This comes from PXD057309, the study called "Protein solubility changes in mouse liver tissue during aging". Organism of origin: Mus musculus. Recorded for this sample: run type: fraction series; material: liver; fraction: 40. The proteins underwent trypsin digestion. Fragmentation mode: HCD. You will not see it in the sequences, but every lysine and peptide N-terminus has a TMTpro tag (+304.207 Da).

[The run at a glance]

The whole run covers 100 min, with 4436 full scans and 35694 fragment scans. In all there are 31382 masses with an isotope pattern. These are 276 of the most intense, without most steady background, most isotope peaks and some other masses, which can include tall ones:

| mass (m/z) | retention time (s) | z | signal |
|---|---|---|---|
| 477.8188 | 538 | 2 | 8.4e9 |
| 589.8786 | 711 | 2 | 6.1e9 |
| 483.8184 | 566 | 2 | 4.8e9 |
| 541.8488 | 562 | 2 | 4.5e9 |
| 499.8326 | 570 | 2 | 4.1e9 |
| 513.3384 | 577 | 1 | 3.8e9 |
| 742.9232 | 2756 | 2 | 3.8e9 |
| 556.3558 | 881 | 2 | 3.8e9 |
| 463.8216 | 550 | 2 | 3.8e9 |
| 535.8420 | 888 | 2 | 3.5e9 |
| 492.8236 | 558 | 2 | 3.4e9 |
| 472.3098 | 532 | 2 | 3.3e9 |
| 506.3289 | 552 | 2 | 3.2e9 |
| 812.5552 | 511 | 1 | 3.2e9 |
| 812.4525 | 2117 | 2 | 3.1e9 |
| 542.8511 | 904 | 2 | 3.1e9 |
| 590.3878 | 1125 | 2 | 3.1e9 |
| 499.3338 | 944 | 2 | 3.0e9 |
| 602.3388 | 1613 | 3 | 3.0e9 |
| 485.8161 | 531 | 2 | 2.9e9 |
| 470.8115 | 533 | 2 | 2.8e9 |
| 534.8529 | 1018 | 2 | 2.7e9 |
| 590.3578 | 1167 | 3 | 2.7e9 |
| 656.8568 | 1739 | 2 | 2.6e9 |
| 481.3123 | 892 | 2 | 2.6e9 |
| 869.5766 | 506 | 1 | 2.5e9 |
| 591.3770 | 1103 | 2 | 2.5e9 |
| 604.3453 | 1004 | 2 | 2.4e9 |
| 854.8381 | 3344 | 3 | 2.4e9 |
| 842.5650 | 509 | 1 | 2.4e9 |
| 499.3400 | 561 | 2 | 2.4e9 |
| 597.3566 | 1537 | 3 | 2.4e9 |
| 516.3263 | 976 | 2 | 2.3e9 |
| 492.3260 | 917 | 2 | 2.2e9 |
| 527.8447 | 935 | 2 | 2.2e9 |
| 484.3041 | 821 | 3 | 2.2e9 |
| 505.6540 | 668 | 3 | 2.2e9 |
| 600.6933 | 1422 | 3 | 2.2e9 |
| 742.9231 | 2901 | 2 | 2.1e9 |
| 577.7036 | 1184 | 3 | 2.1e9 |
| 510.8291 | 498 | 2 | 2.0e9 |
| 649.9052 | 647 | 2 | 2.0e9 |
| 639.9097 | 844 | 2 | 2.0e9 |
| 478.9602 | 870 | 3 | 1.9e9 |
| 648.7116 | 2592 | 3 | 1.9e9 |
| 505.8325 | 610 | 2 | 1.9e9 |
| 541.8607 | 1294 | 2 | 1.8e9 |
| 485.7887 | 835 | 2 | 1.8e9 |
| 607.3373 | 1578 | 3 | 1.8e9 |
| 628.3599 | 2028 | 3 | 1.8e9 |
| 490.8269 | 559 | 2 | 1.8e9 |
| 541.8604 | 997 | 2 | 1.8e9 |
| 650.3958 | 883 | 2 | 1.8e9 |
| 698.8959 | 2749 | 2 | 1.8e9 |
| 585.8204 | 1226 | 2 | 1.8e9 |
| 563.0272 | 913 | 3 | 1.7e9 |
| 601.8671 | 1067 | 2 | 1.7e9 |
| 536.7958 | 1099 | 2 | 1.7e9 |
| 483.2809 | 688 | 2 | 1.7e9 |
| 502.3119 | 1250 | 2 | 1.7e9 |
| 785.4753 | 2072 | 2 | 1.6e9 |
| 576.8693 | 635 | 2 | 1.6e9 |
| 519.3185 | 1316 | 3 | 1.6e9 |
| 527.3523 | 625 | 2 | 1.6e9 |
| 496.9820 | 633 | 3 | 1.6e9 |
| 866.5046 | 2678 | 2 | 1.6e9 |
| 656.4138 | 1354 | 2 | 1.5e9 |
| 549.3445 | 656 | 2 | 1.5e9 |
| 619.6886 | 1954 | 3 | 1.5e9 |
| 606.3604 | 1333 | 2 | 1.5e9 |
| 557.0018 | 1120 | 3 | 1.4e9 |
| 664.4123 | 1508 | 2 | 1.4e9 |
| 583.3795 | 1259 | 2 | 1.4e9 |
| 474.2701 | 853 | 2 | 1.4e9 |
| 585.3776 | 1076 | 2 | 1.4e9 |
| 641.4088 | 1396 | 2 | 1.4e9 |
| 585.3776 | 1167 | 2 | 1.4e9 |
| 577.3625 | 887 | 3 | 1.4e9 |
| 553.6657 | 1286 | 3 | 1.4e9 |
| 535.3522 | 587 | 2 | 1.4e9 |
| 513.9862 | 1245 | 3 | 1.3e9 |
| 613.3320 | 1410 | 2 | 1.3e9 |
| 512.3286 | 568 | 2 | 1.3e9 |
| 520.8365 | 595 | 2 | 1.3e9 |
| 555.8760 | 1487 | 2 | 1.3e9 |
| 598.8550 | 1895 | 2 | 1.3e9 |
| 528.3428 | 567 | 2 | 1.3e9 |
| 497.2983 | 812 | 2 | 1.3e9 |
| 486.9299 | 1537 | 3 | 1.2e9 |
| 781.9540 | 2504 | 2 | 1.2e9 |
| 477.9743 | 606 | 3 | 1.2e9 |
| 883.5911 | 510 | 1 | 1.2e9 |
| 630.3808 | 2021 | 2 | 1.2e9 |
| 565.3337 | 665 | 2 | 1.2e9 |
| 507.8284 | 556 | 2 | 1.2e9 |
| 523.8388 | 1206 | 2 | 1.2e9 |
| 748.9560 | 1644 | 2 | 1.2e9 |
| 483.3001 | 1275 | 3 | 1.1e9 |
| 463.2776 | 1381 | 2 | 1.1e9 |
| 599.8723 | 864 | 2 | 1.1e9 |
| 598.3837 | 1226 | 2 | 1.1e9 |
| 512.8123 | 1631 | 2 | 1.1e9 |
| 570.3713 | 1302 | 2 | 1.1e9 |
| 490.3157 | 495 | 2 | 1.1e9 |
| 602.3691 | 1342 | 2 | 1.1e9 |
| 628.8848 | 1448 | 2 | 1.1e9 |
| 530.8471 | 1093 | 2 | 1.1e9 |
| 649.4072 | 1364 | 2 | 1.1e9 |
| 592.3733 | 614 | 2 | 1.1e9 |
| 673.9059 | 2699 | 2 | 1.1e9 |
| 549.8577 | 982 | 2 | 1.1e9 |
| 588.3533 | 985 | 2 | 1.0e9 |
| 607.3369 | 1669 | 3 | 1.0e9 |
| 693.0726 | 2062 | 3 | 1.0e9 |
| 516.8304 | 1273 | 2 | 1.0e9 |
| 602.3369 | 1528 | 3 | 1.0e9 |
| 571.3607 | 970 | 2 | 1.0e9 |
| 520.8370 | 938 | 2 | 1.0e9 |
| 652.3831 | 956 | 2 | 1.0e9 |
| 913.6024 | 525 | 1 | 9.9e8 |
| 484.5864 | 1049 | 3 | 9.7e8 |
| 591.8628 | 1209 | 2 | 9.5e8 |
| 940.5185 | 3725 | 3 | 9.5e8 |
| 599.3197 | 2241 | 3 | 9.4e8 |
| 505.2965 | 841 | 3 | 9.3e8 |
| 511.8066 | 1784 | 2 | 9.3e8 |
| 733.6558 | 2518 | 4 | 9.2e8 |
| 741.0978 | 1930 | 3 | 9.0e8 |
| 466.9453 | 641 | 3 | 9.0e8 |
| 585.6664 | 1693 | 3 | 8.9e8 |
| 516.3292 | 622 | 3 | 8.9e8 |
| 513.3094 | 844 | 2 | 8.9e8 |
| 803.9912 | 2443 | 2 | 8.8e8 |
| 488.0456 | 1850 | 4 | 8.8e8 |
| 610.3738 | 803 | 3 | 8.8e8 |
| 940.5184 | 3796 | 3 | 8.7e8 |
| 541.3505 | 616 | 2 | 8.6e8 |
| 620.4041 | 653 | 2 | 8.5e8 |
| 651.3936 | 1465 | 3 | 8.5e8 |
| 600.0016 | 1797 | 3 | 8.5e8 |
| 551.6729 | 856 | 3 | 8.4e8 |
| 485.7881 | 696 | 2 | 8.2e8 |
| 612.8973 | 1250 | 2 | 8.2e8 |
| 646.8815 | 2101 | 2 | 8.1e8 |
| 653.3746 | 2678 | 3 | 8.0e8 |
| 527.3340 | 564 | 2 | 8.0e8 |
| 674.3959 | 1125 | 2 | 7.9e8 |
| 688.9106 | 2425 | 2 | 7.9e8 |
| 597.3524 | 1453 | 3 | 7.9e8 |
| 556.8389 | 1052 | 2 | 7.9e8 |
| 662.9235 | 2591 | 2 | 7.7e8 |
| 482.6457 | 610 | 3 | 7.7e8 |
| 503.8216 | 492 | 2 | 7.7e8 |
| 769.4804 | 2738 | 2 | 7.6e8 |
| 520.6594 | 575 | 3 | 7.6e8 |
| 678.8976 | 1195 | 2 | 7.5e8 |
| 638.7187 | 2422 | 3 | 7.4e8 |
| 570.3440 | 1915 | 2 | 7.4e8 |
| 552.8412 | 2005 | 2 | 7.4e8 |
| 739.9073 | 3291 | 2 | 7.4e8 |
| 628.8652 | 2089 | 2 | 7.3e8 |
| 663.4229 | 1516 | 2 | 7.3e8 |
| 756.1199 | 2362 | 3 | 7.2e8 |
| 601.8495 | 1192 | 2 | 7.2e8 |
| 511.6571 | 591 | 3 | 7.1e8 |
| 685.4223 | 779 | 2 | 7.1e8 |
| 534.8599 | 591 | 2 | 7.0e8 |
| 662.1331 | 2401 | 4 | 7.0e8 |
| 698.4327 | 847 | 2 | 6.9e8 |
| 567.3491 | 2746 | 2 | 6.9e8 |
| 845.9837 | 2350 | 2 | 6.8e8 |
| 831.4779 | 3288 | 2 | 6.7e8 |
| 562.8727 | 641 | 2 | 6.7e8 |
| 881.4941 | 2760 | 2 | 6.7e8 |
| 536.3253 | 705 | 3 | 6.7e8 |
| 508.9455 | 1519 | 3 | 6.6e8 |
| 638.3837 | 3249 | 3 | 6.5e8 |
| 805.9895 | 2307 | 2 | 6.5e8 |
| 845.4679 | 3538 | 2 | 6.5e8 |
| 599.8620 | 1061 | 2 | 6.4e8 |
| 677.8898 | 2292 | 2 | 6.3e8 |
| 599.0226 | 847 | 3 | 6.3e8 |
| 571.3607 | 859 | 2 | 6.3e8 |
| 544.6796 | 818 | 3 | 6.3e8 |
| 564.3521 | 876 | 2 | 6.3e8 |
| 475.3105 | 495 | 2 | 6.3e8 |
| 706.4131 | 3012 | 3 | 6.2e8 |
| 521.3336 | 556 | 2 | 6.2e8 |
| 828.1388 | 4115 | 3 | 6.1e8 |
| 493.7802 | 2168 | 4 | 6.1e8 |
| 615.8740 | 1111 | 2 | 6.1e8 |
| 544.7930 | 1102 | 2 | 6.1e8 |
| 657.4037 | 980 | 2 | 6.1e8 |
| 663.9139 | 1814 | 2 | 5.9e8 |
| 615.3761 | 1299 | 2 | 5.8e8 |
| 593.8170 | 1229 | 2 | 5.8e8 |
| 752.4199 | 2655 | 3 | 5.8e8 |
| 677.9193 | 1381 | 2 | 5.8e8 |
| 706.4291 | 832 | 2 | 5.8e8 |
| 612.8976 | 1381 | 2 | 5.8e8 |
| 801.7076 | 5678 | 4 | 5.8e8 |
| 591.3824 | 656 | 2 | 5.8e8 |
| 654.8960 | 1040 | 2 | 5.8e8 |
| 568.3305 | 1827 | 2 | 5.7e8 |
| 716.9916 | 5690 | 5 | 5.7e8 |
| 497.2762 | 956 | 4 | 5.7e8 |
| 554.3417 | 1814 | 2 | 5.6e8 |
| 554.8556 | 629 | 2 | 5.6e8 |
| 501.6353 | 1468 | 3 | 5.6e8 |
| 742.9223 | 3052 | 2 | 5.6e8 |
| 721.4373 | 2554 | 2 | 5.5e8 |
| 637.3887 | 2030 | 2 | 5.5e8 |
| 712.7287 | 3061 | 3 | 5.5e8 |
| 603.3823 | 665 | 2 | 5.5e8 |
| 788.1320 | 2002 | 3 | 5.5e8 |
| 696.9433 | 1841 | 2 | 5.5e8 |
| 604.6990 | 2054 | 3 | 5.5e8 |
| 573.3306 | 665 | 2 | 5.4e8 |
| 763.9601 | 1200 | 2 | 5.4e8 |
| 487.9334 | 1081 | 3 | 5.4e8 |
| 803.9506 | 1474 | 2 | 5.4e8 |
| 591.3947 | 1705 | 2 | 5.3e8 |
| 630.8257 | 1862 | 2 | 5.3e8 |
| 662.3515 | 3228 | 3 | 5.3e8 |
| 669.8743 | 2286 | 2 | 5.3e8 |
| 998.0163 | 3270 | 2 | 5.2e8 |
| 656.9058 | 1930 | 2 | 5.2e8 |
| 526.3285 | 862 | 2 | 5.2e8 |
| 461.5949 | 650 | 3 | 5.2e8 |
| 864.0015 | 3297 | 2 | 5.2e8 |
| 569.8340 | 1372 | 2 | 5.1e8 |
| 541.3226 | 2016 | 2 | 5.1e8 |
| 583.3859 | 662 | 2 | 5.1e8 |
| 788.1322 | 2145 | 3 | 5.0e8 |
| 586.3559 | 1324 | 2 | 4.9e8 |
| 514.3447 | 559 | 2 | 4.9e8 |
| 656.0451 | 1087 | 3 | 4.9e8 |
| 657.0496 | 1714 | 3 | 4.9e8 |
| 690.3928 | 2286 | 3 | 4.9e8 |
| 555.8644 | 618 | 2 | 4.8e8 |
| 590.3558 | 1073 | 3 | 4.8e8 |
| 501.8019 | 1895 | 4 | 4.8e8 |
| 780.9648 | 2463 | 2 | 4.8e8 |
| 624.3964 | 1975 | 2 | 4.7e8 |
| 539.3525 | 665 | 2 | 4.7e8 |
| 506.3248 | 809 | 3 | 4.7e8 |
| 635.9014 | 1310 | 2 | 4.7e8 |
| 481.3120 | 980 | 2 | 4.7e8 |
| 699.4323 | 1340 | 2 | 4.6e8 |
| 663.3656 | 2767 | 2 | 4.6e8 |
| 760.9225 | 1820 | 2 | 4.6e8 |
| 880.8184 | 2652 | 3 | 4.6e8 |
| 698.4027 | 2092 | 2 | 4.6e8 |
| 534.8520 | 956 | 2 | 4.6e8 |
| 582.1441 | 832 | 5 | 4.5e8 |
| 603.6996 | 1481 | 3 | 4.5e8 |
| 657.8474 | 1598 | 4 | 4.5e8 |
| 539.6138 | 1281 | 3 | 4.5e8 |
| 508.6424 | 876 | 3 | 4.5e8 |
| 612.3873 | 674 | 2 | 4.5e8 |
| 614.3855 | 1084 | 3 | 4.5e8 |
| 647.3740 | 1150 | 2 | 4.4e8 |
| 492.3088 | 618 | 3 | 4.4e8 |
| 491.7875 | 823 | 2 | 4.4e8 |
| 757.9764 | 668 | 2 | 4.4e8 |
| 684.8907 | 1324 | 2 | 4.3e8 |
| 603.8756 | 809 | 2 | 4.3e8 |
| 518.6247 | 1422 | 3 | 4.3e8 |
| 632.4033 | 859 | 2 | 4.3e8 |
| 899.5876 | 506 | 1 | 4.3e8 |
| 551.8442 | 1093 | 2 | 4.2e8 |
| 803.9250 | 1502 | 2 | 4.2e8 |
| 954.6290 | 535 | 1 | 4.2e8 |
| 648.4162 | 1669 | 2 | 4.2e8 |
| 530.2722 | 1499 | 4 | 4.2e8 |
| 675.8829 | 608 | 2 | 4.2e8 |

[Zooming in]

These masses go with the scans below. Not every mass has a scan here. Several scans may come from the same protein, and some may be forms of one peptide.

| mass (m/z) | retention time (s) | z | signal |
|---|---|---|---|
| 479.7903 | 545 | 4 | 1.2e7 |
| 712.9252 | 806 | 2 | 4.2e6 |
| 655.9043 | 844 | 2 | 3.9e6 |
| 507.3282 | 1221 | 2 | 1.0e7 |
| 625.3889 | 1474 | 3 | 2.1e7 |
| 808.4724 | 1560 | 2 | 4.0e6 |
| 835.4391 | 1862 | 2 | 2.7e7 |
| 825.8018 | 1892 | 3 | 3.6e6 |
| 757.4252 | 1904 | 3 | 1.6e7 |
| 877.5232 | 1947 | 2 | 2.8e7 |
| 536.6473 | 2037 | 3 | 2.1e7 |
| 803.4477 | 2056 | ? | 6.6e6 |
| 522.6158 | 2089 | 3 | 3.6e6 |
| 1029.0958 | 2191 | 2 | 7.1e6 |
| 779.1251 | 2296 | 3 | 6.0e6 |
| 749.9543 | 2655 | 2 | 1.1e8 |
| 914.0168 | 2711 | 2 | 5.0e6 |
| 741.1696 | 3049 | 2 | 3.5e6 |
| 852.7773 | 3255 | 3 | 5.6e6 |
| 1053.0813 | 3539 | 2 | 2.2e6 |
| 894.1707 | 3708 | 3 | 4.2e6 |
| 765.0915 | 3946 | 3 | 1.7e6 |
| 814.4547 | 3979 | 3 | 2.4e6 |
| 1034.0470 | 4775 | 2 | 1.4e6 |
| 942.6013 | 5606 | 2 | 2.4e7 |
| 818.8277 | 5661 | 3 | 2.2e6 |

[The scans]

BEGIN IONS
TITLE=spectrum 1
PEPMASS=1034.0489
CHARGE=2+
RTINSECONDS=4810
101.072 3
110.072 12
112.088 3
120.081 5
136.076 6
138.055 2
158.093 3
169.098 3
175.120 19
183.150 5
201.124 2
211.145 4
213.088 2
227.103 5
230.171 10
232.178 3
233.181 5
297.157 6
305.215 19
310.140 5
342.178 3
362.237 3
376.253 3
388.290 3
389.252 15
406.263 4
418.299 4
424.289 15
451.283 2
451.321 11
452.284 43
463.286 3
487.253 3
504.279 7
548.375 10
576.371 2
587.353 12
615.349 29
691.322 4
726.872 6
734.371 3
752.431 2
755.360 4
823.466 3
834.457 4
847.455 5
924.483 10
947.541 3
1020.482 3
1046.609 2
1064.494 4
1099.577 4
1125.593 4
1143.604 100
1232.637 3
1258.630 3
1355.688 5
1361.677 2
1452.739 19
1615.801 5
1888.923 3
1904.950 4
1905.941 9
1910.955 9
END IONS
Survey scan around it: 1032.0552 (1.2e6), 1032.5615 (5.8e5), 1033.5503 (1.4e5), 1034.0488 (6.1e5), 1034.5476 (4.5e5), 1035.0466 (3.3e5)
First choice: FYPPDPAQLTEDITR
Match probability: 0.99
From: Protein 4.1 (Epb41, P48193) (or a close relative)
Labelled peaks:
175.120 y1
389.252 y3
504.279 y4
734.371 y6
847.455 y7
1143.604 y10
1258.630 y11
1355.688 y12
1452.739 y13
726.872 y13++
1615.801 y14
452.284 b1
615.349 b2
924.483 b5
158.093 y1-NH3
487.253 y4-NH3
1125.593 y10-H2O
424.289 a1
587.353 a2
169.098 int(PA)
213.088 int(PD)
297.157 int(PAQ)
310.140 int(PPD)
101.072 imm(Q)
112.088 imm(R-NH3)
120.081 imm(F)
136.076 imm(Y)
305.215 intact tag
Another precursor seems to contribute: TGLEELVLSEMNSPSR (2+), giving b2 463.286, b3 576.371, y6 691.322, b5 834.457, b6 947.541, y9 1020.482, b7 1046.609, y11 1232.637, y12 1361.677

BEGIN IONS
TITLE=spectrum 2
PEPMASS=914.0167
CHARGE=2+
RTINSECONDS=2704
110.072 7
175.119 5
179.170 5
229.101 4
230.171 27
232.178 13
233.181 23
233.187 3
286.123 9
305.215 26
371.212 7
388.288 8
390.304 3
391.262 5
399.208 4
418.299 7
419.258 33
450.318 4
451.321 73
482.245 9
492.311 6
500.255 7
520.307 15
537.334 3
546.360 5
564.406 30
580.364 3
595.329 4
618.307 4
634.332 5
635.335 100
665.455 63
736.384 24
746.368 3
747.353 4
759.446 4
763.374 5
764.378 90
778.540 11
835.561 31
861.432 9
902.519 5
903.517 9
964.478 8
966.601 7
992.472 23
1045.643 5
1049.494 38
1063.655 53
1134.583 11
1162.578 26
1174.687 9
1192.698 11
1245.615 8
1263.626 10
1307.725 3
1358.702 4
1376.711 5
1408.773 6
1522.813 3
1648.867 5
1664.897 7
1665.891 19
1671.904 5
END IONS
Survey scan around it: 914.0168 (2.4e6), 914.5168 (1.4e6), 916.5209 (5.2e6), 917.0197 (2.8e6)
First choice: NTDEPMGITLK
Match probability: 0.99
From: Peripheral plasma membrane protein CASK (Cask, O70589)
Labelled peaks:
451.321 y1
564.406 y2
665.455 y3
778.540 y4
835.561 y5
966.601 y6
1063.655 y7
1192.698 y8
1307.725 y9
1408.773 y10
419.258 b1
520.307 b2
635.335 b3
764.378 b4
861.432 b5
992.472 b6
1049.494 b7
1162.578 b8
1263.626 b9
1376.711 b10
1045.643 y7-H2O
1174.687 y8-H2O
618.307 b3-NH3
746.368 b4-H2O
747.353 b4-NH3
1245.615 b9-H2O
1358.702 b10-H2O
391.262 a1
492.311 a2
736.384 a4
964.478 a6
1134.583 a8
229.101 int(PM)
286.123 int(PMG)
399.208 int(PMGI)
500.255 int(PMGIT)
305.215 intact tag

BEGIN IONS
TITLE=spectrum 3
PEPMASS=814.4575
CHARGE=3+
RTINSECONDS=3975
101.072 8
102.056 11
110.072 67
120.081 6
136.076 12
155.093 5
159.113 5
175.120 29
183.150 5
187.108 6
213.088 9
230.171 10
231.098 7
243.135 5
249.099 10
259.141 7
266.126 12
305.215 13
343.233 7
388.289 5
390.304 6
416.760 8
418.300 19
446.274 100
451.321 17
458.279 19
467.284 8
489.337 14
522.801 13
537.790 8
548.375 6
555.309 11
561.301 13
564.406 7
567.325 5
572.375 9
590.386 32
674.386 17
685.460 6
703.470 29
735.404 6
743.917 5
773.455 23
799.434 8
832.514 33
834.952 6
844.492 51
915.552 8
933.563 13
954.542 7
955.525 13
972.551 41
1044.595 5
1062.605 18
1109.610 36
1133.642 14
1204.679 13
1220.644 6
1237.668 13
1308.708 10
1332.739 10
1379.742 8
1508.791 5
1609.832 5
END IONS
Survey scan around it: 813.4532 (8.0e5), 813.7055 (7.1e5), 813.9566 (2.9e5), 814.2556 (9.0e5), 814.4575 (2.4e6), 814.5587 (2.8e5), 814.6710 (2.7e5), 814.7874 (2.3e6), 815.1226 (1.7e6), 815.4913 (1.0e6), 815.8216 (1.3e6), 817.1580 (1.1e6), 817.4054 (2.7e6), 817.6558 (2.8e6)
First choice: LATLETEAAQHQAVIDGLTR
Match probability: 0.90
From: Protein phosphatase 1 regulatory subunit 21 (Ppp1r21, Q3TDD9)
Labelled peaks:
175.120 y1
446.274 y4
561.301 y5
674.386 y6
773.455 y7
844.492 y8
972.551 y9
1109.610 y10
555.309 y10++
1237.668 y11
1308.708 y12
1379.742 y13
1508.791 y14
1609.832 y15
418.300 b1
489.337 b2
590.386 b3
703.470 b4
832.514 b5
933.563 b6
1062.605 b7
1133.642 b8
1204.679 b9
1332.739 b10
735.404 b11++
799.434 b12++
834.952 b13++
259.141 y2-NH3
954.542 y9-H2O
955.525 y9-NH3
1220.644 y11-NH3
572.375 b3-H2O
685.460 b4-H2O
915.552 b6-H2O
1044.595 b7-H2O
390.304 a1
213.088 int(ET-H2O)
231.098 int(ET)
243.135 int(LE)
266.126 int(QH)
101.072 imm(Q)
102.056 imm(E)
110.072 imm(H)
305.215 intact tag

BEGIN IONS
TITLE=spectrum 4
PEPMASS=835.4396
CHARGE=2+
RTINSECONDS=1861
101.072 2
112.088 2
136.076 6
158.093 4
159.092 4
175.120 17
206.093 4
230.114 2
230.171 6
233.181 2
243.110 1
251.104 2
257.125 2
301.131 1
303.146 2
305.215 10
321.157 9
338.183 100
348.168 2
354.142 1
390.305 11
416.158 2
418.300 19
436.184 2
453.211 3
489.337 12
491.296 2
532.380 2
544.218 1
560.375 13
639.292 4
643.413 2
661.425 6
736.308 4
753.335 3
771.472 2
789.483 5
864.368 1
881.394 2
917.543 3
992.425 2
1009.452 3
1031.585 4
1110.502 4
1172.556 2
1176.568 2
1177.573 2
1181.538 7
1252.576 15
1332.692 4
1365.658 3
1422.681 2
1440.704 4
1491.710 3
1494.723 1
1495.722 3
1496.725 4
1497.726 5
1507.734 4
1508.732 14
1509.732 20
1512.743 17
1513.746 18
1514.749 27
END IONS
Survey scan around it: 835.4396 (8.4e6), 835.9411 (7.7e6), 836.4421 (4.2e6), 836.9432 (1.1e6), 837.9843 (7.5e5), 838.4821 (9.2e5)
First choice: LAATQQNWDYR
Match probability: 0.99
From: DDB1- and CUL4-associated factor 11 (Dcaf11, Q91VU6)
Labelled peaks:
175.120 y1
338.183 y2
453.211 y3
639.292 y4
753.335 y5
881.394 y6
1009.452 y7
1110.502 y8
1181.538 y9
1252.576 y10
418.300 b1
489.337 b2
560.375 b3
661.425 b4
789.483 b5
917.543 b6
1031.585 b7
1332.692 b9
158.093 y1-NH3
321.157 y2-NH3
436.184 y3-NH3
736.308 y5-NH3
864.368 y6-NH3
992.425 y7-NH3
643.413 b4-H2O
771.472 b5-H2O
390.305 a1
532.380 a3
230.114 int(TQ)
243.110 int(QN)
257.125 int(QQ)
301.131 int(NW)
416.158 int(NWD)
544.218 int(QNWD)
101.072 imm(Q)
112.088 imm(R-NH3)
136.076 imm(Y)
159.092 imm(W)
305.215 intact tag

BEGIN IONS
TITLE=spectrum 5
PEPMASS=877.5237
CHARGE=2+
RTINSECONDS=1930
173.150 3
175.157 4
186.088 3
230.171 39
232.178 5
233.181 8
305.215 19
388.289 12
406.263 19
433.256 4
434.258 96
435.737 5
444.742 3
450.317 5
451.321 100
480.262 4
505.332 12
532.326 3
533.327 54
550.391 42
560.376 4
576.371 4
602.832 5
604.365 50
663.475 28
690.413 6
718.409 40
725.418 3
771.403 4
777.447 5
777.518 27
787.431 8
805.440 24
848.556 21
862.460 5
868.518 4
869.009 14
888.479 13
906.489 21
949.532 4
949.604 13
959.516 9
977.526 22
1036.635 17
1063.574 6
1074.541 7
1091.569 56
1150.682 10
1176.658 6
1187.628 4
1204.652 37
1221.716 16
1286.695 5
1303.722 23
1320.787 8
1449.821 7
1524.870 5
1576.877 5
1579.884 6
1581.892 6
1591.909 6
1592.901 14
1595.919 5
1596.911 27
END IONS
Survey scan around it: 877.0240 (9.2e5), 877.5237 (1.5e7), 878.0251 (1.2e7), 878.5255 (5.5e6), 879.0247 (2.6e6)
First choice: EVANSTANLVK
Match probability: 0.99
From: Talin-1 (Tln1, P26039) (or a close relative)
Labelled peaks:
451.321 y1
550.391 y2
663.475 y3
777.518 y4
848.556 y5
949.604 y6
1036.635 y7
1150.682 y8
1221.716 y9
1320.787 y10
434.258 b1
533.327 b2
604.365 b3
718.409 b4
805.440 b5
906.489 b6
977.526 b7
1091.569 b8
1204.652 b9
1303.722 b10
787.431 b5-H2O
888.479 b6-H2O
959.516 b7-H2O
1074.541 b8-NH3
1187.628 b9-NH3
1286.695 b10-NH3
406.263 a1
505.332 a2
576.371 a3
690.413 a4
777.447 a5
949.532 a7
1063.574 a8
1176.658 a9
868.518 p-H2O++
869.009 p-NH3++
186.088 int(AN)
305.215 intact tag

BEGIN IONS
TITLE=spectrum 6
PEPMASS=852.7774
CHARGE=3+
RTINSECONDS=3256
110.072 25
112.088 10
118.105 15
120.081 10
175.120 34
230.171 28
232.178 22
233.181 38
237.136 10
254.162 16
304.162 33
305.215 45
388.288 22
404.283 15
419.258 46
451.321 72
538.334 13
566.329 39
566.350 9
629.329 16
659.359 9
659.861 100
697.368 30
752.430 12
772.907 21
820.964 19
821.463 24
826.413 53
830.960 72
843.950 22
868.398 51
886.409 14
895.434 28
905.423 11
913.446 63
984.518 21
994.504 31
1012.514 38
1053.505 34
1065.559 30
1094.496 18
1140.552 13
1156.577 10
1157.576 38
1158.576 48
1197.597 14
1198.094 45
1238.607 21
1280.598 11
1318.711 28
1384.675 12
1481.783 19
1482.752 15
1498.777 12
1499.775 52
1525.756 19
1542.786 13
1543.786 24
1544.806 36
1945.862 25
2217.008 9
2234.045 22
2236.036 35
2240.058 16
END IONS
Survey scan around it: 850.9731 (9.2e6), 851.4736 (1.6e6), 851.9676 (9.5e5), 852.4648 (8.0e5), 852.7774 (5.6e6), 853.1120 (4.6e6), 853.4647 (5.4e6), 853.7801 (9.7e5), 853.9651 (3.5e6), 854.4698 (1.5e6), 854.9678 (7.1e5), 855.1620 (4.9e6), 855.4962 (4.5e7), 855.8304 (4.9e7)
First choice: NFMESVPEPRPSEWDK
Match probability: 0.99
From: Protein 4.1 (Epb41, P48193)
Labelled peaks:
451.321 y1
566.350 y2
752.430 y3
1065.559 y6
1318.711 y8
659.861 y8++
1544.806 y10
772.907 y10++
419.258 b1
566.329 b2
697.368 b3
826.413 b4
913.446 b5
1012.514 b6
1238.607 b8
1053.505 b15++
895.434 b5-H2O
994.504 b6-H2O
538.334 a2
984.518 a6
254.162 int(PR)
112.088 imm(R-NH3)
120.081 imm(F)
305.215 intact tag

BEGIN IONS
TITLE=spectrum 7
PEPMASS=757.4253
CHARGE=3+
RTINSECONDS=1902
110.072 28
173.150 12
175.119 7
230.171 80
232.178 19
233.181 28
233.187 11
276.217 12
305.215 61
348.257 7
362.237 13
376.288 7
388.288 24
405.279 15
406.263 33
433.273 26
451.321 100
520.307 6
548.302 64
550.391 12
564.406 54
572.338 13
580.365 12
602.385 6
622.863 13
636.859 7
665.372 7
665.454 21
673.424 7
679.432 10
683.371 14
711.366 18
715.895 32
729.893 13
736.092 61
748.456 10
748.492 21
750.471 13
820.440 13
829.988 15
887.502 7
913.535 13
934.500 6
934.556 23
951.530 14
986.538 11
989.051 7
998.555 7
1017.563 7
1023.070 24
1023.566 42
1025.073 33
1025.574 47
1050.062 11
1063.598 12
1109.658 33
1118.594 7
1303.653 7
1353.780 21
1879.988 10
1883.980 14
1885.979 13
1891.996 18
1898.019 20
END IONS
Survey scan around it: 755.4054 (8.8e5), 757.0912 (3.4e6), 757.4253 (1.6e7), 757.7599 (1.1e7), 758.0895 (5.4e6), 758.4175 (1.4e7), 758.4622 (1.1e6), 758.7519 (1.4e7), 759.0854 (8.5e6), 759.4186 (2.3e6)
First choice: QDYKEGEM[+15.9949]TLK
Match probability: 0.99
From: Proteasome subunit alpha type-4 (Psma4, Q9R1P0)
Labelled peaks:
451.321 y1
564.406 y2
665.454 y3
998.555 y6
433.273 b1
548.302 b2
711.366 b3
572.338 b4++
636.859 b5++
665.372 b6++
729.893 b7++
748.492 y4-CH4SO
934.556 y6-CH4SO
1063.598 y7-CH4SO
405.279 a1
520.307 a2
683.371 a3
736.092 p-CH4SO+++
305.215 intact tag

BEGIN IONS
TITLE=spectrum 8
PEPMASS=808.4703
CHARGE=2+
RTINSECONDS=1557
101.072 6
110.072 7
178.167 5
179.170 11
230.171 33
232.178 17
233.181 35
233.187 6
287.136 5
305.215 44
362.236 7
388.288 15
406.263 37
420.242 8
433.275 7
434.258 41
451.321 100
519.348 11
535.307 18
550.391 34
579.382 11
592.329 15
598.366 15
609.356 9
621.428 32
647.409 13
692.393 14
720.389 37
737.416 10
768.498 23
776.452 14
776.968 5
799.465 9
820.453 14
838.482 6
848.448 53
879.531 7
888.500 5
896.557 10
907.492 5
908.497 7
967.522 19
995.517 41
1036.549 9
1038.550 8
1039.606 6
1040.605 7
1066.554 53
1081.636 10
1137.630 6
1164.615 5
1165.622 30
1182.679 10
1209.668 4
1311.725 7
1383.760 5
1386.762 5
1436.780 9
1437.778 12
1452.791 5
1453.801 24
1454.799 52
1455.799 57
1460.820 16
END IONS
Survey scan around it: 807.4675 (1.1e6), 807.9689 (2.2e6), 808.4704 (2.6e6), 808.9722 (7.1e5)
First choice: ETGQQFAVK
Match probability: 0.99
From: Peripheral plasma membrane protein CASK (Cask, O70589)
Labelled peaks:
451.321 y1
550.391 y2
621.428 y3
768.498 y4
896.557 y5
1081.636 y7
1182.679 y8
434.258 b1
535.307 b2
592.329 b3
720.389 b4
848.448 b5
995.517 b6
1066.554 b7
1165.622 b8
879.531 y5-NH3
406.263 a1
692.393 a4
820.453 a5
1137.630 a8
799.465 p-H2O++
287.136 int(TGQ)
101.072 imm(Q)
305.215 intact tag
Another precursor seems to contribute: TIQEMQQK (2+), giving b2 519.348, y2 579.382, b3 647.409, b4 776.452, y4 838.482, b5 907.492, y5 967.522

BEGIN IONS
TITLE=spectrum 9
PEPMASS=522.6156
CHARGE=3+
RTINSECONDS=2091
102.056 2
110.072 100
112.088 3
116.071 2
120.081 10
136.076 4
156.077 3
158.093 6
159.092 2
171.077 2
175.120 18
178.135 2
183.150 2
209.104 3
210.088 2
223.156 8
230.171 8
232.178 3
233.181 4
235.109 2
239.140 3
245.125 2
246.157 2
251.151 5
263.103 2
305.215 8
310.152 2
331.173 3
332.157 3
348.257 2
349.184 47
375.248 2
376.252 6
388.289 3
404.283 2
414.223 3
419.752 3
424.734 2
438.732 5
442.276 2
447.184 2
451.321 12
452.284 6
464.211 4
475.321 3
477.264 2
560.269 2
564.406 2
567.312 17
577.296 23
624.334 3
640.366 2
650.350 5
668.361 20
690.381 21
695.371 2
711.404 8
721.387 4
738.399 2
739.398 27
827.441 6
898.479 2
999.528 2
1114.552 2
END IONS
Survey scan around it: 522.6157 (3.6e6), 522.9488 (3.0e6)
First choice: FDTAHILDSSR
Match probability: 0.99
From: URB2 ribosome biogenesis 2 homolog (S. cerevisiae) (Urb2, E9Q7L1)
Labelled peaks:
175.120 y1
349.184 y3
464.211 y4
577.296 y5
690.381 y6
827.441 y7
414.223 y7++
898.479 y8
999.528 y9
1114.552 y10
452.284 b1
567.312 b2
668.361 b3
739.398 b4
438.732 b5++
158.093 y1-NH3
245.125 y2-NH3
331.173 y3-H2O
332.157 y3-NH3
447.184 y4-NH3
560.269 y5-NH3
650.350 b3-H2O
721.387 b4-H2O
640.366 a3
711.404 a4
209.104 int(AH)
223.156 int(HI-CO)
251.151 int(HI)
310.152 int(TAH)
110.072 imm(H)
112.088 imm(R-NH3)
120.081 imm(F)
305.215 intact tag

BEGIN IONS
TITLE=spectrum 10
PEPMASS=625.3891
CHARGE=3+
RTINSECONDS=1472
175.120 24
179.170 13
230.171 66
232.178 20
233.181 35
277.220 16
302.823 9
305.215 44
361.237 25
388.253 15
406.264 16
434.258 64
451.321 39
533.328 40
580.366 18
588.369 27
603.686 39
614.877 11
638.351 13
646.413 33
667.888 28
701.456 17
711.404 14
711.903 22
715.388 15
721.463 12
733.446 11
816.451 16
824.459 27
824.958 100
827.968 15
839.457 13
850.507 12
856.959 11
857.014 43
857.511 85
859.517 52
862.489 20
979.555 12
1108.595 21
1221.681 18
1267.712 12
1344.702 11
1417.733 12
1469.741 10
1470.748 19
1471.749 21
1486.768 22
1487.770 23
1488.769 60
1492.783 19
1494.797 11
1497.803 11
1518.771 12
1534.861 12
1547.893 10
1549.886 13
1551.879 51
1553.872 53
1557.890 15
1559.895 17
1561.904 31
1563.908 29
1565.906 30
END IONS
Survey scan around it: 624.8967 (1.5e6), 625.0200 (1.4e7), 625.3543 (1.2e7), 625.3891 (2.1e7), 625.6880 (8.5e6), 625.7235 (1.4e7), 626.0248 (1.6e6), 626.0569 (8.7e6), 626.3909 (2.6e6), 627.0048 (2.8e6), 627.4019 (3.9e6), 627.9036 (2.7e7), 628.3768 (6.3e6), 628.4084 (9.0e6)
First choice: EVLSEKEK
Match probability: 0.99
From: Regulation of nuclear pre-mRNA domain-containing protein 1B (Rprd1b, Q9CSU0)
Labelled peaks:
451.321 y1
580.366 y2
614.877 y5++
434.258 b1
533.328 b2
646.413 b3
733.446 b4
862.489 b5
406.264 a1
305.215 intact tag
Another precursor seems to contribute: M[+15.9949]SLIEEEGGKR (3+), giving y1 175.120, y4 721.463, y5 850.507, y6 979.555, y7 1108.595, y8 1221.681

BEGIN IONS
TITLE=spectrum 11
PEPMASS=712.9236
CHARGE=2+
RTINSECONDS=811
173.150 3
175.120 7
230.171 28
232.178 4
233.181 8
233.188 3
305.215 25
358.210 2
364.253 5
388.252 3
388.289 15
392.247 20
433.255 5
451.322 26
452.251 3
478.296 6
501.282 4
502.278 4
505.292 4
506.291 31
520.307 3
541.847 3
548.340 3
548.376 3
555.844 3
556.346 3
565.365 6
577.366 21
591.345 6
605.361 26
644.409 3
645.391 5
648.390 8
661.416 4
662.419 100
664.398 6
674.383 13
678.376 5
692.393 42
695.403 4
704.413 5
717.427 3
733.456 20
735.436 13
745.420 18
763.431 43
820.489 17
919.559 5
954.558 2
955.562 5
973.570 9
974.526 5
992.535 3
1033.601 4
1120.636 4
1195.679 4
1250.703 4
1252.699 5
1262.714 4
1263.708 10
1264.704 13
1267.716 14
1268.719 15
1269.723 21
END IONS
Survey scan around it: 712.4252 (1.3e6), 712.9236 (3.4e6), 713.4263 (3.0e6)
First choice: SNVSAPNK
Match probability: 0.99
From: Phosphatidylinositide phosphatase SAC2 (Inpp5f, Q8CDA1)
Labelled peaks:
451.322 y1
565.365 y2
662.419 y3
733.456 y4
820.489 y5
919.559 y6
1033.601 y7
392.247 b1
506.291 b2
605.361 b3
692.393 b4
763.431 b5
974.526 b7
548.340 y2-NH3
644.409 y3-H2O
645.391 y3-NH3
674.383 b4-H2O
745.420 b5-H2O
364.253 a1
478.296 a2
577.366 a3
664.398 a4
735.436 a5
704.413 p-NH3++
305.215 intact tag

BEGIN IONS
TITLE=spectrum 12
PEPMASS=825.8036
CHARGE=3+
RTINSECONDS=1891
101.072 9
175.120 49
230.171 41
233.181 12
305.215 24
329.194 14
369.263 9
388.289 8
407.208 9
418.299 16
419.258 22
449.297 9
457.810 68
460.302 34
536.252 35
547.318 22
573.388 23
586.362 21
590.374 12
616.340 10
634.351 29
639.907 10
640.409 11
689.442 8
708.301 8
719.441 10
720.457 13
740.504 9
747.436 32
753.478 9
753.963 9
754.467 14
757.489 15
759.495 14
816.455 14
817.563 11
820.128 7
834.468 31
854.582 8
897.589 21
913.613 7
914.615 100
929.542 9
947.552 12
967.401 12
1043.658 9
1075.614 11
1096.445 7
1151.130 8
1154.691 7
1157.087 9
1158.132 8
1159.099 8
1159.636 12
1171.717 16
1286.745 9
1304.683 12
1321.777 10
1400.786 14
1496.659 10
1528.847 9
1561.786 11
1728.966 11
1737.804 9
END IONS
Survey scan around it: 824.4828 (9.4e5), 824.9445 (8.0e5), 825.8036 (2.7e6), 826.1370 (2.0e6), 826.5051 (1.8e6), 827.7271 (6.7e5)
First choice: NQSLSLQNDQEPPLKR
Match probability: 0.99
From: tRNA (guanine(37)-N(1))-methyltransferase (Trmt5, Q9D0C4)
Labelled peaks:
175.120 y1
817.563 y4
914.615 y5
457.810 y5++
1043.658 y6
1171.717 y7
586.362 y7++
1286.745 y8
1400.786 y9
1528.847 y10
1728.966 y12
419.258 b1
547.318 b2
634.351 b3
747.436 b4
834.468 b5
947.552 b6
1075.614 b7
1304.683 b9
1561.786 b11
897.589 y5-NH3
449.297 y5-NH3++
1154.691 y7-NH3
616.340 b3-H2O
816.455 b5-H2O
929.542 b6-H2O
719.441 a4
820.128 p-NH3+++
740.504 int(PPLK)
101.072 imm(Q)
305.215 intact tag

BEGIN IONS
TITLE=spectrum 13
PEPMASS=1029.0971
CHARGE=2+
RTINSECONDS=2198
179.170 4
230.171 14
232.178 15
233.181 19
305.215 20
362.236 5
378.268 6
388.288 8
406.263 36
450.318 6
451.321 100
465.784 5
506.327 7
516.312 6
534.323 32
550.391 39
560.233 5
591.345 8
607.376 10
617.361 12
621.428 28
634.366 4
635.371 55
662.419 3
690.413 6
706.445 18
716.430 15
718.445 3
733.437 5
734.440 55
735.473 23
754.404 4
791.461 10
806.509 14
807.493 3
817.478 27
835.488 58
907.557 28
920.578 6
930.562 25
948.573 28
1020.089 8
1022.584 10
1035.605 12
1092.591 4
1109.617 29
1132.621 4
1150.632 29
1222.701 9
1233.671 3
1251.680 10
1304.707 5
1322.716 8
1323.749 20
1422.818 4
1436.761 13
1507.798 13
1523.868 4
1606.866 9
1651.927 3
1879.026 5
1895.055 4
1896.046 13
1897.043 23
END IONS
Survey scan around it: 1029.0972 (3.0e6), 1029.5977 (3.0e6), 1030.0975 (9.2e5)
First choice: TQTVTISDTANAVK
Match probability: 0.99
From: Protein 4.1 (Epb41, P48193)
Labelled peaks:
451.321 y1
550.391 y2
621.428 y3
735.473 y4
806.509 y5
907.557 y6
1022.584 y7
1109.617 y8
1222.701 y9
1323.749 y10
1422.818 y11
1523.868 y12
1651.927 y13
406.263 b1
534.323 b2
635.371 b3
734.440 b4
835.488 b5
948.573 b6
1035.605 b7
1150.632 b8
1251.680 b9
1322.716 b10
1436.761 b11
1507.798 b12
1606.866 b13
718.445 y4-NH3
1092.591 y8-NH3
516.312 b2-H2O
617.361 b3-H2O
716.430 b4-H2O
817.478 b5-H2O
930.562 b6-H2O
1132.621 b8-H2O
1233.671 b9-H2O
1304.707 b10-H2O
378.268 a1
506.327 a2
607.376 a3
706.445 a4
807.493 a5
920.578 a6
1020.089 p-H2O++
305.215 intact tag

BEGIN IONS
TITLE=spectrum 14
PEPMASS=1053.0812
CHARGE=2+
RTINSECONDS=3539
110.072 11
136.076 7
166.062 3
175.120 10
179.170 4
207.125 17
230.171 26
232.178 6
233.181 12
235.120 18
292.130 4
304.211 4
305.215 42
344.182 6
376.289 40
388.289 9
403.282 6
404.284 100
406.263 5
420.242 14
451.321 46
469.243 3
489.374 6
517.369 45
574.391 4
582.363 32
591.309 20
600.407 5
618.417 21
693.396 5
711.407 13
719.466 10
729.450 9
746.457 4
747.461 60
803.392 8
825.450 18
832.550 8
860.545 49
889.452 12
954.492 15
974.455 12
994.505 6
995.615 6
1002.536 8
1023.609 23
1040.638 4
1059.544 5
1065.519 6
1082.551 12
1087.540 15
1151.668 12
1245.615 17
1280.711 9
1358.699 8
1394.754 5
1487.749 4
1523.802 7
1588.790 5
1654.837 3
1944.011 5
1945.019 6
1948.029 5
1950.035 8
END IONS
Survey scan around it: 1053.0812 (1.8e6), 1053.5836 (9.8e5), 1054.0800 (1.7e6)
First choice: VITELYQENEMK
Match probability: 0.99
From: Melanoma inhibitory activity protein 2 (Mia2, Q91ZV0)
Labelled peaks:
451.321 y1
582.363 y2
711.407 y3
825.450 y4
954.492 y5
1082.551 y6
1245.615 y7
1358.699 y8
1487.749 y9
1588.790 y10
404.284 b1
517.369 b2
618.417 b3
747.461 b4
860.545 b5
1023.609 b6
1151.668 b7
1280.711 b8
1394.754 b9
1523.802 b10
1654.837 b11
693.396 y3-H2O
1065.519 y6-NH3
600.407 b3-H2O
729.450 b4-H2O
376.289 a1
489.374 a2
719.466 a4
832.550 a5
995.615 a6
292.130 int(YQ)
344.182 int(ITE)
136.076 imm(Y)
305.215 intact tag

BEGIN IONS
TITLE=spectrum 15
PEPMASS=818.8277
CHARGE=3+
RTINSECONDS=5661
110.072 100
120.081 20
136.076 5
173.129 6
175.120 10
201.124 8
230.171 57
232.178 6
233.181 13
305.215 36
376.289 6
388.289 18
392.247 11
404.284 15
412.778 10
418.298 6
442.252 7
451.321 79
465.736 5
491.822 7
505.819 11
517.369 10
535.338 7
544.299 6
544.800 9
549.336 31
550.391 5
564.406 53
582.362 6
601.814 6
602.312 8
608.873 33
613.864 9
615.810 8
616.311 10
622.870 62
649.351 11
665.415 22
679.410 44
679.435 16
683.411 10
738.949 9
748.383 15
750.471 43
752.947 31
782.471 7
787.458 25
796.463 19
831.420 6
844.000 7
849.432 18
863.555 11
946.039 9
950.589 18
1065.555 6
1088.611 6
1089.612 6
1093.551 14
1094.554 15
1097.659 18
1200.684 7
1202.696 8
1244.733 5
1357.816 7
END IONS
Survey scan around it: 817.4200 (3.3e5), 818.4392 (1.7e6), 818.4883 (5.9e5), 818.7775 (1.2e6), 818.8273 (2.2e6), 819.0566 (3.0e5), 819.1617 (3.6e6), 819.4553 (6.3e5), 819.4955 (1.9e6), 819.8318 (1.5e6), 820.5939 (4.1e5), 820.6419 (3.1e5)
First choice: SKWSFLFSLADLK
Match probability: 0.99
From: TBC1 domain family member 15 (Tbc1d15, Q9CXF4)
Labelled peaks:
451.321 y1
564.406 y2
679.435 y3
750.471 y4
863.555 y5
950.589 y6
392.247 b1
412.778 b2++
505.819 b3++
1097.659 b4
549.336 b4++
1244.733 b5
622.870 b5++
1357.816 b6
679.410 b6++
752.947 b7++
796.463 b8++
946.039 b11++
613.864 b5-H2O++
787.458 b8-H2O++
844.000 b9-H2O++
173.129 int(SL-CO)
201.124 int(SL)
120.081 imm(F)
305.215 intact tag

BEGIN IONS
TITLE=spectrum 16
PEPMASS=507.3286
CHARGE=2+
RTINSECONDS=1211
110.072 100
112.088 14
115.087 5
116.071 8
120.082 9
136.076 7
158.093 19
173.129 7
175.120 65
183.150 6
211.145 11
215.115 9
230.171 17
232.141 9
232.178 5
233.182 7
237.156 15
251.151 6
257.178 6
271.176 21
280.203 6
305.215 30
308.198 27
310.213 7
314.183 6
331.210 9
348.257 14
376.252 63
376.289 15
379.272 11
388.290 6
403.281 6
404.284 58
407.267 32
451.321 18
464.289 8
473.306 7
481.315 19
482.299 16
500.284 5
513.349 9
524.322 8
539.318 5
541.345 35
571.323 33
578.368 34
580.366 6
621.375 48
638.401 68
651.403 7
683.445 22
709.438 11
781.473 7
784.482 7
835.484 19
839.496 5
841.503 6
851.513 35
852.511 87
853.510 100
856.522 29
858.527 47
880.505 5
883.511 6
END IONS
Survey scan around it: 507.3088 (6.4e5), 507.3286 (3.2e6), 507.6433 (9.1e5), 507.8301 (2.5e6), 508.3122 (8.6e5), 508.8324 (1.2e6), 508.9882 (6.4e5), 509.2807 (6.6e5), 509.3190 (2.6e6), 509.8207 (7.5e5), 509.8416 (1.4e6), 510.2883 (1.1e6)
First choice: APPLVGR
Match probability: 0.95
From: Sideroflexin-2 (Sfxn2, Q925N2)
Labelled peaks:
175.120 y1
232.141 y2
331.210 y3
541.345 y5
271.176 y5++
638.401 y6
376.252 b1
473.306 b2
683.445 b4
158.093 y1-NH3
215.115 y2-NH3
314.183 y3-NH3
524.322 y5-NH3
621.375 y6-NH3
348.257 a1
308.198 int(PPL)
310.213 int(PLV)
407.267 int(PPLV)
464.289 int(PPLVG)
112.088 imm(R-NH3)
305.215 intact tag

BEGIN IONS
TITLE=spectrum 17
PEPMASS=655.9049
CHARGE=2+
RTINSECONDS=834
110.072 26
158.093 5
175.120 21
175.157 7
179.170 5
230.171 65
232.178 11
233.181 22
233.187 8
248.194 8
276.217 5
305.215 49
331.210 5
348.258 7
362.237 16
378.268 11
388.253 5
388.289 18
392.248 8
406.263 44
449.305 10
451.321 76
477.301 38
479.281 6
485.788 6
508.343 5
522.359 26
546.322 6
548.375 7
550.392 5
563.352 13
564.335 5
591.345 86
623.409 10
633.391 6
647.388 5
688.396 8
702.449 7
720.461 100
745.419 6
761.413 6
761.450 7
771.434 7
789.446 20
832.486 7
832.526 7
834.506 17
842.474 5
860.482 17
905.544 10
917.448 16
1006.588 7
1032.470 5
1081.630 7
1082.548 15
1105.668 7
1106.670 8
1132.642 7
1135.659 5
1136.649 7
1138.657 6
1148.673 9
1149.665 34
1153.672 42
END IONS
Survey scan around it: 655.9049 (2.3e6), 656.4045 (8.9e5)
First choice: TANPTAK
Match probability: 0.99
From: Talin-1 (Tln1, P26039)
Labelled peaks:
451.321 y1
522.359 y2
623.409 y3
720.461 y4
834.506 y5
905.544 y6
406.263 b1
477.301 b2
591.345 b3
688.396 b4
789.446 b5
860.482 b6
702.449 y4-H2O
771.434 b5-H2O
842.474 b6-H2O
378.268 a1
449.305 a2
563.352 a3
761.450 a5
832.486 a6
647.388 p-NH3++
305.215 intact tag

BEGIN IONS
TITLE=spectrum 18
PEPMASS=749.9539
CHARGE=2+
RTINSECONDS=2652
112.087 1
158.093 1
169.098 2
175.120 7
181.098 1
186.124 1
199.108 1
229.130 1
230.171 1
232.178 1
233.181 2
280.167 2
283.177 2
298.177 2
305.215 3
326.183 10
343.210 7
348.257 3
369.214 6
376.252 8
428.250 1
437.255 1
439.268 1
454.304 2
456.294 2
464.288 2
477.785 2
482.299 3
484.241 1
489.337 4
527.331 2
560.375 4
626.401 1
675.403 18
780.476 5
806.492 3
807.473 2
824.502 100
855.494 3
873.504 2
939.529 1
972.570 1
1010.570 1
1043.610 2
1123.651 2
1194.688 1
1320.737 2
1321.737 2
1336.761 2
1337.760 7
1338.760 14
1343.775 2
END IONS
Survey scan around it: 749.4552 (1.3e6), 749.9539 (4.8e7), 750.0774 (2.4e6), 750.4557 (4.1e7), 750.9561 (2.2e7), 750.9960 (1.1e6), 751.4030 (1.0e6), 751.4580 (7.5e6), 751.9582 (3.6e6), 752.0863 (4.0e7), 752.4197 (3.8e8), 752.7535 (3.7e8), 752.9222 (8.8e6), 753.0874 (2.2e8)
First choice: ALADPTVALPAR
Match probability: 0.99
From: Equilibrative nucleoside transporter 1 (Slc29a1, Q9JIM1)
Labelled peaks:
175.120 y1
343.210 y3
456.294 y4
527.331 y5
626.401 y6
824.502 y8
939.529 y9
1010.570 y10
1123.651 y11
376.252 b1
489.337 b2
560.375 b3
675.403 b4
873.504 b6
972.570 b7
1043.610 b8
158.093 y1-NH3
229.130 y2-NH3
326.183 y3-NH3
439.268 y4-NH3
806.492 y8-H2O
807.473 y8-NH3
855.494 b6-H2O
348.257 a1
169.098 int(PA)
181.098 int(PT-H2O)
199.108 int(PT)
280.167 int(PTV-H2O)
298.177 int(PTV)
369.214 int(PTVA)
482.299 int(PTVAL)
112.087 imm(R-NH3)
305.215 intact tag

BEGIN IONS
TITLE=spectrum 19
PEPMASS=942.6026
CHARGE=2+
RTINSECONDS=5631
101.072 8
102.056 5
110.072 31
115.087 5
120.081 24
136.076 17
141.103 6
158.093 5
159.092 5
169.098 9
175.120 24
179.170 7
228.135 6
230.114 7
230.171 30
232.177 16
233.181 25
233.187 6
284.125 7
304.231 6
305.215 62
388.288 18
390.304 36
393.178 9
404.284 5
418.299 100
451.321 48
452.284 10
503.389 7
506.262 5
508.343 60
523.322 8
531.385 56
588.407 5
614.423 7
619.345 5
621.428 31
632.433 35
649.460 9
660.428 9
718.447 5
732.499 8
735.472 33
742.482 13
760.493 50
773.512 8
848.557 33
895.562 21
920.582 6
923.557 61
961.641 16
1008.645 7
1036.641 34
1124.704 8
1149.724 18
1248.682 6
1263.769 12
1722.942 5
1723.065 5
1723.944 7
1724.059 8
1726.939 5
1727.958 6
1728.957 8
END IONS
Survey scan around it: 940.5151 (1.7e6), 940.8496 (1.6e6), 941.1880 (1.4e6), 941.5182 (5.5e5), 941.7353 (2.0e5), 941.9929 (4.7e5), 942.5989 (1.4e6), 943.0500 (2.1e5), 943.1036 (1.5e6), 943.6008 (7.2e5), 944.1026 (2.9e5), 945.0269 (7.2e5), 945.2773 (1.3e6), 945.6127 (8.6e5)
First choice: LLTQYILNLGK
Match probability: 0.99
From: AP-3 complex subunit beta-1 (Ap3b1, Q9Z1T1)
Labelled peaks:
451.321 y1
508.343 y2
621.428 y3
735.472 y4
848.557 y5
961.641 y6
1124.704 y7
418.299 b1
531.385 b2
632.433 b3
760.493 b4
923.557 b5
1036.641 b6
1149.724 b7
1263.769 b8
718.447 y4-NH3
614.423 b3-H2O
742.482 b4-H2O
390.304 a1
503.389 a2
732.499 a4
895.562 a5
1008.645 a6
228.135 int(LN)
230.114 int(TQ)
393.178 int(TQY)
506.262 int(LTQY)
101.072 imm(Q)
136.076 imm(Y)
305.215 intact tag

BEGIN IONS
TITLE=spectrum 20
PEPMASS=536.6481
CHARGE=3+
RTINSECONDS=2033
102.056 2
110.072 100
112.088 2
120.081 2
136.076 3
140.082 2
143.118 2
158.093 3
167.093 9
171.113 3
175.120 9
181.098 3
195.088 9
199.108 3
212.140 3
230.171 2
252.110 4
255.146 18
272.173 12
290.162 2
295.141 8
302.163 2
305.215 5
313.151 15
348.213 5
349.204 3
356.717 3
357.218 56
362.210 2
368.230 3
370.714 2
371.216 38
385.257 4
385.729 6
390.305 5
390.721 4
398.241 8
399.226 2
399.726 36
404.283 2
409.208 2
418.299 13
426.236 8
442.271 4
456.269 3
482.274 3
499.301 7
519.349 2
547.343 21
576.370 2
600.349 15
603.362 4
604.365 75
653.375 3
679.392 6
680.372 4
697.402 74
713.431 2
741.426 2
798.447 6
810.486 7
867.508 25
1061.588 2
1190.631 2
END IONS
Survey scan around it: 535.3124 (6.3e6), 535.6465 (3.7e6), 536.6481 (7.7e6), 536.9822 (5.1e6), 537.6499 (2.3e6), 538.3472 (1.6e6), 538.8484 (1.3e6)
First choice: LEGHGLPTNLPR
Match probability: 0.99
From: EH domain-containing protein 2 (Ehd2, Q8BH64)
Labelled peaks:
175.120 y1
272.173 y2
385.257 y3
499.301 y4
600.349 y5
697.402 y6
349.204 y6++
810.486 y7
867.508 y8
1061.588 y10
1190.631 y11
418.299 b1
547.343 b2
604.365 b3
741.426 b4
371.216 b4++
798.447 b5
399.726 b5++
456.269 b6++
158.093 y1-NH3
255.146 y2-NH3
368.230 y3-NH3
482.274 y4-NH3
679.392 y6-H2O
680.372 y6-NH3
362.210 b4-H2O++
390.721 b5-H2O++
390.305 a1
519.349 a2
576.370 a3
713.431 a4
143.118 int(GL-CO)
167.093 int(GH-CO)
171.113 int(GL)
181.098 int(PT-H2O)
195.088 int(GH)
199.108 int(PT)
252.110 int(GHG)
295.141 int(PTN-H2O)
313.151 int(PTN)
426.236 int(LPTN)
102.056 imm(E)
110.072 imm(H)
112.088 imm(R-NH3)
305.215 intact tag

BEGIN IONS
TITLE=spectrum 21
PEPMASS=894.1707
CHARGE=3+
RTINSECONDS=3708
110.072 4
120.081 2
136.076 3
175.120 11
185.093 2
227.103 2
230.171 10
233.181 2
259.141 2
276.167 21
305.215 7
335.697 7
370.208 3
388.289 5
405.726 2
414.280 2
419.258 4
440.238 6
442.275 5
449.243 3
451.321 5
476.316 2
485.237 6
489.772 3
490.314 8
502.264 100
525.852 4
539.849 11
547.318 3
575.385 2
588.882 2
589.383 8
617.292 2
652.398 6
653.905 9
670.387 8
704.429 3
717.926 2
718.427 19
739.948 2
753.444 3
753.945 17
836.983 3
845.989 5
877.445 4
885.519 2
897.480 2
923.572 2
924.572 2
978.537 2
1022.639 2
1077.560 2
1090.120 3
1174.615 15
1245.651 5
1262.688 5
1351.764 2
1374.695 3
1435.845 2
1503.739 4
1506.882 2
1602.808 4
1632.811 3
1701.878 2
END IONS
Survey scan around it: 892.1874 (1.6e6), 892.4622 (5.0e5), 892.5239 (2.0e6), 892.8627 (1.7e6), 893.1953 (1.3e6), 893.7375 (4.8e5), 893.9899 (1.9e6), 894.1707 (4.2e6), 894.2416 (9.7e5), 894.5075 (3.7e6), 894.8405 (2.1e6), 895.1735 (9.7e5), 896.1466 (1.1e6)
First choice: NQKVVEEAPSIFLDPETR
Match probability: 0.99
From: Propionyl-CoA carboxylase alpha chain, mitochondrial (Pcca, Q91ZA3)
Labelled peaks:
175.120 y1
276.167 y2
502.264 y4
617.292 y5
877.445 y7
1077.560 y9
1174.615 y10
1245.651 y11
1374.695 y12
1503.739 y13
1602.808 y14
1701.878 y15
419.258 b1
547.318 b2
490.314 b3++
539.849 b4++
589.383 b5++
653.905 b6++
1435.845 b7
718.427 b7++
1506.882 b8
753.945 b8++
845.989 b10++
1090.120 b14++
259.141 y2-NH3
485.237 y4-NH3
836.983 b10-H2O++
185.093 int(PS)
227.103 int(PE)
120.081 imm(F)
305.215 intact tag

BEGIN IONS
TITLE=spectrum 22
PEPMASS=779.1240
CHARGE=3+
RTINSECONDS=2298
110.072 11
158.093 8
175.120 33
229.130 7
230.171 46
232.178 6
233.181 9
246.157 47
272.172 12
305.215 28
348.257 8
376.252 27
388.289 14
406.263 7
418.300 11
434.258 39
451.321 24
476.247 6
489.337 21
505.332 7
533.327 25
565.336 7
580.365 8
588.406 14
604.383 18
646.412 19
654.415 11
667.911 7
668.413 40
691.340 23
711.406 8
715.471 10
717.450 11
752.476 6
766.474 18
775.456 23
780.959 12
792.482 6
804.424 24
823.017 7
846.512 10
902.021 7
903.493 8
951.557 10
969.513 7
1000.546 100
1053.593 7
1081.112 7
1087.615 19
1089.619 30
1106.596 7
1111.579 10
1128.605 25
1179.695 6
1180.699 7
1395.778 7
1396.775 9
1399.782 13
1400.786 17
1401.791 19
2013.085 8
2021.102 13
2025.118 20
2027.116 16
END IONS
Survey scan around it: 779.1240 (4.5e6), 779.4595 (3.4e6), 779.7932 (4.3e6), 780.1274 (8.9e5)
First choice: EVLEKQPVLSQTEAR
Match probability: 0.99
From: Proteasome subunit beta type-4 (Psmb4, P99026)
Labelled peaks:
175.120 y1
246.157 y2
476.247 y4
691.340 y6
804.424 y7
903.493 y8
1000.546 y9
1128.605 y10
780.959 y11++
902.021 y13++
951.557 y14++
434.258 b1
533.327 b2
646.412 b3
775.456 b4
604.383 b5++
668.413 b6++
766.474 b8++
823.017 b9++
158.093 y1-NH3
229.130 y2-NH3
1111.579 y10-NH3
406.263 a1
505.332 a2
305.215 intact tag

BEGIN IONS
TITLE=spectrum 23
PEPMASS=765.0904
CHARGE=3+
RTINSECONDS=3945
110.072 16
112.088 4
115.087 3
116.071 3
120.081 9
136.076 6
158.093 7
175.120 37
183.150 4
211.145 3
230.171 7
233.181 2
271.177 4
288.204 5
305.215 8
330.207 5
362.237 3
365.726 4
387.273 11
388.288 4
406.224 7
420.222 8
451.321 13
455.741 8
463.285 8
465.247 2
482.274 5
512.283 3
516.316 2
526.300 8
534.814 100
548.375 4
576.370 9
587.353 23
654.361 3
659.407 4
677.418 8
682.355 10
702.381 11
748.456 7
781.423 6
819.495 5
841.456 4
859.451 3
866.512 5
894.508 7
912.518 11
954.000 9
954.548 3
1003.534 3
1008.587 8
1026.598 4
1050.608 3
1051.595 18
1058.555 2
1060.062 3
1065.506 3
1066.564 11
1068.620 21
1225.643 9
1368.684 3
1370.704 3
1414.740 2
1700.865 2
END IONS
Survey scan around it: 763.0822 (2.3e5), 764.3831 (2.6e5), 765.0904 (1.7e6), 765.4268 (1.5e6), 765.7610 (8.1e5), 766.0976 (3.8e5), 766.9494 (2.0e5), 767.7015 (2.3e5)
First choice: GTITAASGFDPLRDAEVLR
Match probability: 0.99
From: Annexin A11 (Anxa11, P97384)
Labelled peaks:
175.120 y1
288.204 y2
387.273 y3
516.316 y4
587.353 y5
702.381 y6
1068.620 y9
534.814 y9++
859.451 y16++
362.237 b1
463.285 b2
576.370 b3
677.418 b4
748.456 b5
819.495 b6
1225.643 b10
954.000 b16++
1003.534 b17++
158.093 y1-NH3
271.177 y2-NH3
841.456 y7-NH3
954.548 y8-NH3
1050.608 y9-H2O
1051.595 y9-NH3
526.300 y9-NH3++
1370.704 y12-NH3
1700.865 y16-NH3
659.407 b4-H2O
548.375 a3
183.150 int(PL-CO)
211.145 int(PL)
482.274 int(DPLR)
682.355 int(PLRDAE)
112.088 imm(R-NH3)
120.081 imm(F)
305.215 intact tag

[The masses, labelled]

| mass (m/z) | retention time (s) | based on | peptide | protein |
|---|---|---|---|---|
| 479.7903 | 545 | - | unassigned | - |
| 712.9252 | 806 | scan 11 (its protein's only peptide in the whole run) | SNVSAPNK | Inpp5f (rests on one peptide) |
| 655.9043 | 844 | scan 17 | TANPTAK | Tln1 |
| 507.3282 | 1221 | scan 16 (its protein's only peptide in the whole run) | APPLVGR | Sfxn2 (rests on one peptide) |
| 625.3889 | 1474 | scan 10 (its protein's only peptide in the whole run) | EVLSEKEK | Rprd1b (rests on one peptide) |
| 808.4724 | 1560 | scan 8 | ETGQQFAVK | Cask |
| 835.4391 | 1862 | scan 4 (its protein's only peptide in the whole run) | LAATQQNWDYR | Dcaf11 (rests on one peptide) |
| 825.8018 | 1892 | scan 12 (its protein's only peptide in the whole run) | NQSLSLQNDQEPPLKR | Trmt5 (rests on one peptide) |
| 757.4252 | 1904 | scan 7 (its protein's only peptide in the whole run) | QDYKEGEM[+15.9949]TLK | Psma4 (rests on one peptide) |
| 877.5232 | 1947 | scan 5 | EVANSTANLVK | Tln1 (or a close relative) |
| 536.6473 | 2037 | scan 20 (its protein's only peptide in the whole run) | LEGHGLPTNLPR | Ehd2 (rests on one peptide) |
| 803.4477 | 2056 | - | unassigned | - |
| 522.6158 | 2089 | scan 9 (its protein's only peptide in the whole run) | FDTAHILDSSR | Urb2 (rests on one peptide) |
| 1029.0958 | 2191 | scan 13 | TQTVTISDTANAVK | Epb41 |
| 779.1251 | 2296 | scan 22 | EVLEKQPVLSQTEAR | Psmb4 |
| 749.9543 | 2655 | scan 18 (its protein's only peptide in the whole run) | ALADPTVALPAR | Slc29a1 (rests on one peptide) |
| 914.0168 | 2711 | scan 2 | NTDEPMGITLK | Cask |
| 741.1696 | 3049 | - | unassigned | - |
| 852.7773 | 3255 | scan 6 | NFMESVPEPRPSEWDK | Epb41 |
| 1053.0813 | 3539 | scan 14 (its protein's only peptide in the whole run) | VITELYQENEMK | Mia2 (rests on one peptide) |
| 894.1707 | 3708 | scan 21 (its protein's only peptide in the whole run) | NQKVVEEAPSIFLDPETR | Pcca (rests on one peptide) |
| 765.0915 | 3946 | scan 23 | GTITAASGFDPLRDAEVLR | Anxa11 |
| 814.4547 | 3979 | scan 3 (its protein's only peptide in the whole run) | LATLETEAAQHQAVIDGLTR | Ppp1r21 (rests on one peptide) |
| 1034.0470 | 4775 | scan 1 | FYPPDPAQLTEDITR | Epb41 (or a close relative) |
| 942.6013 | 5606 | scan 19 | LLTQYILNLGK | Ap3b1 |
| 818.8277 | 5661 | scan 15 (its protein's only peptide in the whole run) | SKWSFLFSLADLK | Tbc1d15 (rests on one peptide) |

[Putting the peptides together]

- Scans 1, 6 and 13: 3 peptides of Protein 4.1 (Epb41, P48193). These scans cover residues 289-303, 685-700 and 728-741 of its 858 residues. 1 of the peptides could also come from a close relative.
- Scans 2 and 8: 2 peptides of Peripheral plasma membrane protein CASK (Cask, O70589). These scans cover residues 33-41 and 496-506 of its 926 residues.
- Scans 5 and 17: 2 peptides of Talin-1 (Tln1, P26039). These scans cover residues 1516-1522 and 1531-1541 of its 2541 residues. 1 of the peptides could also come from a close relative.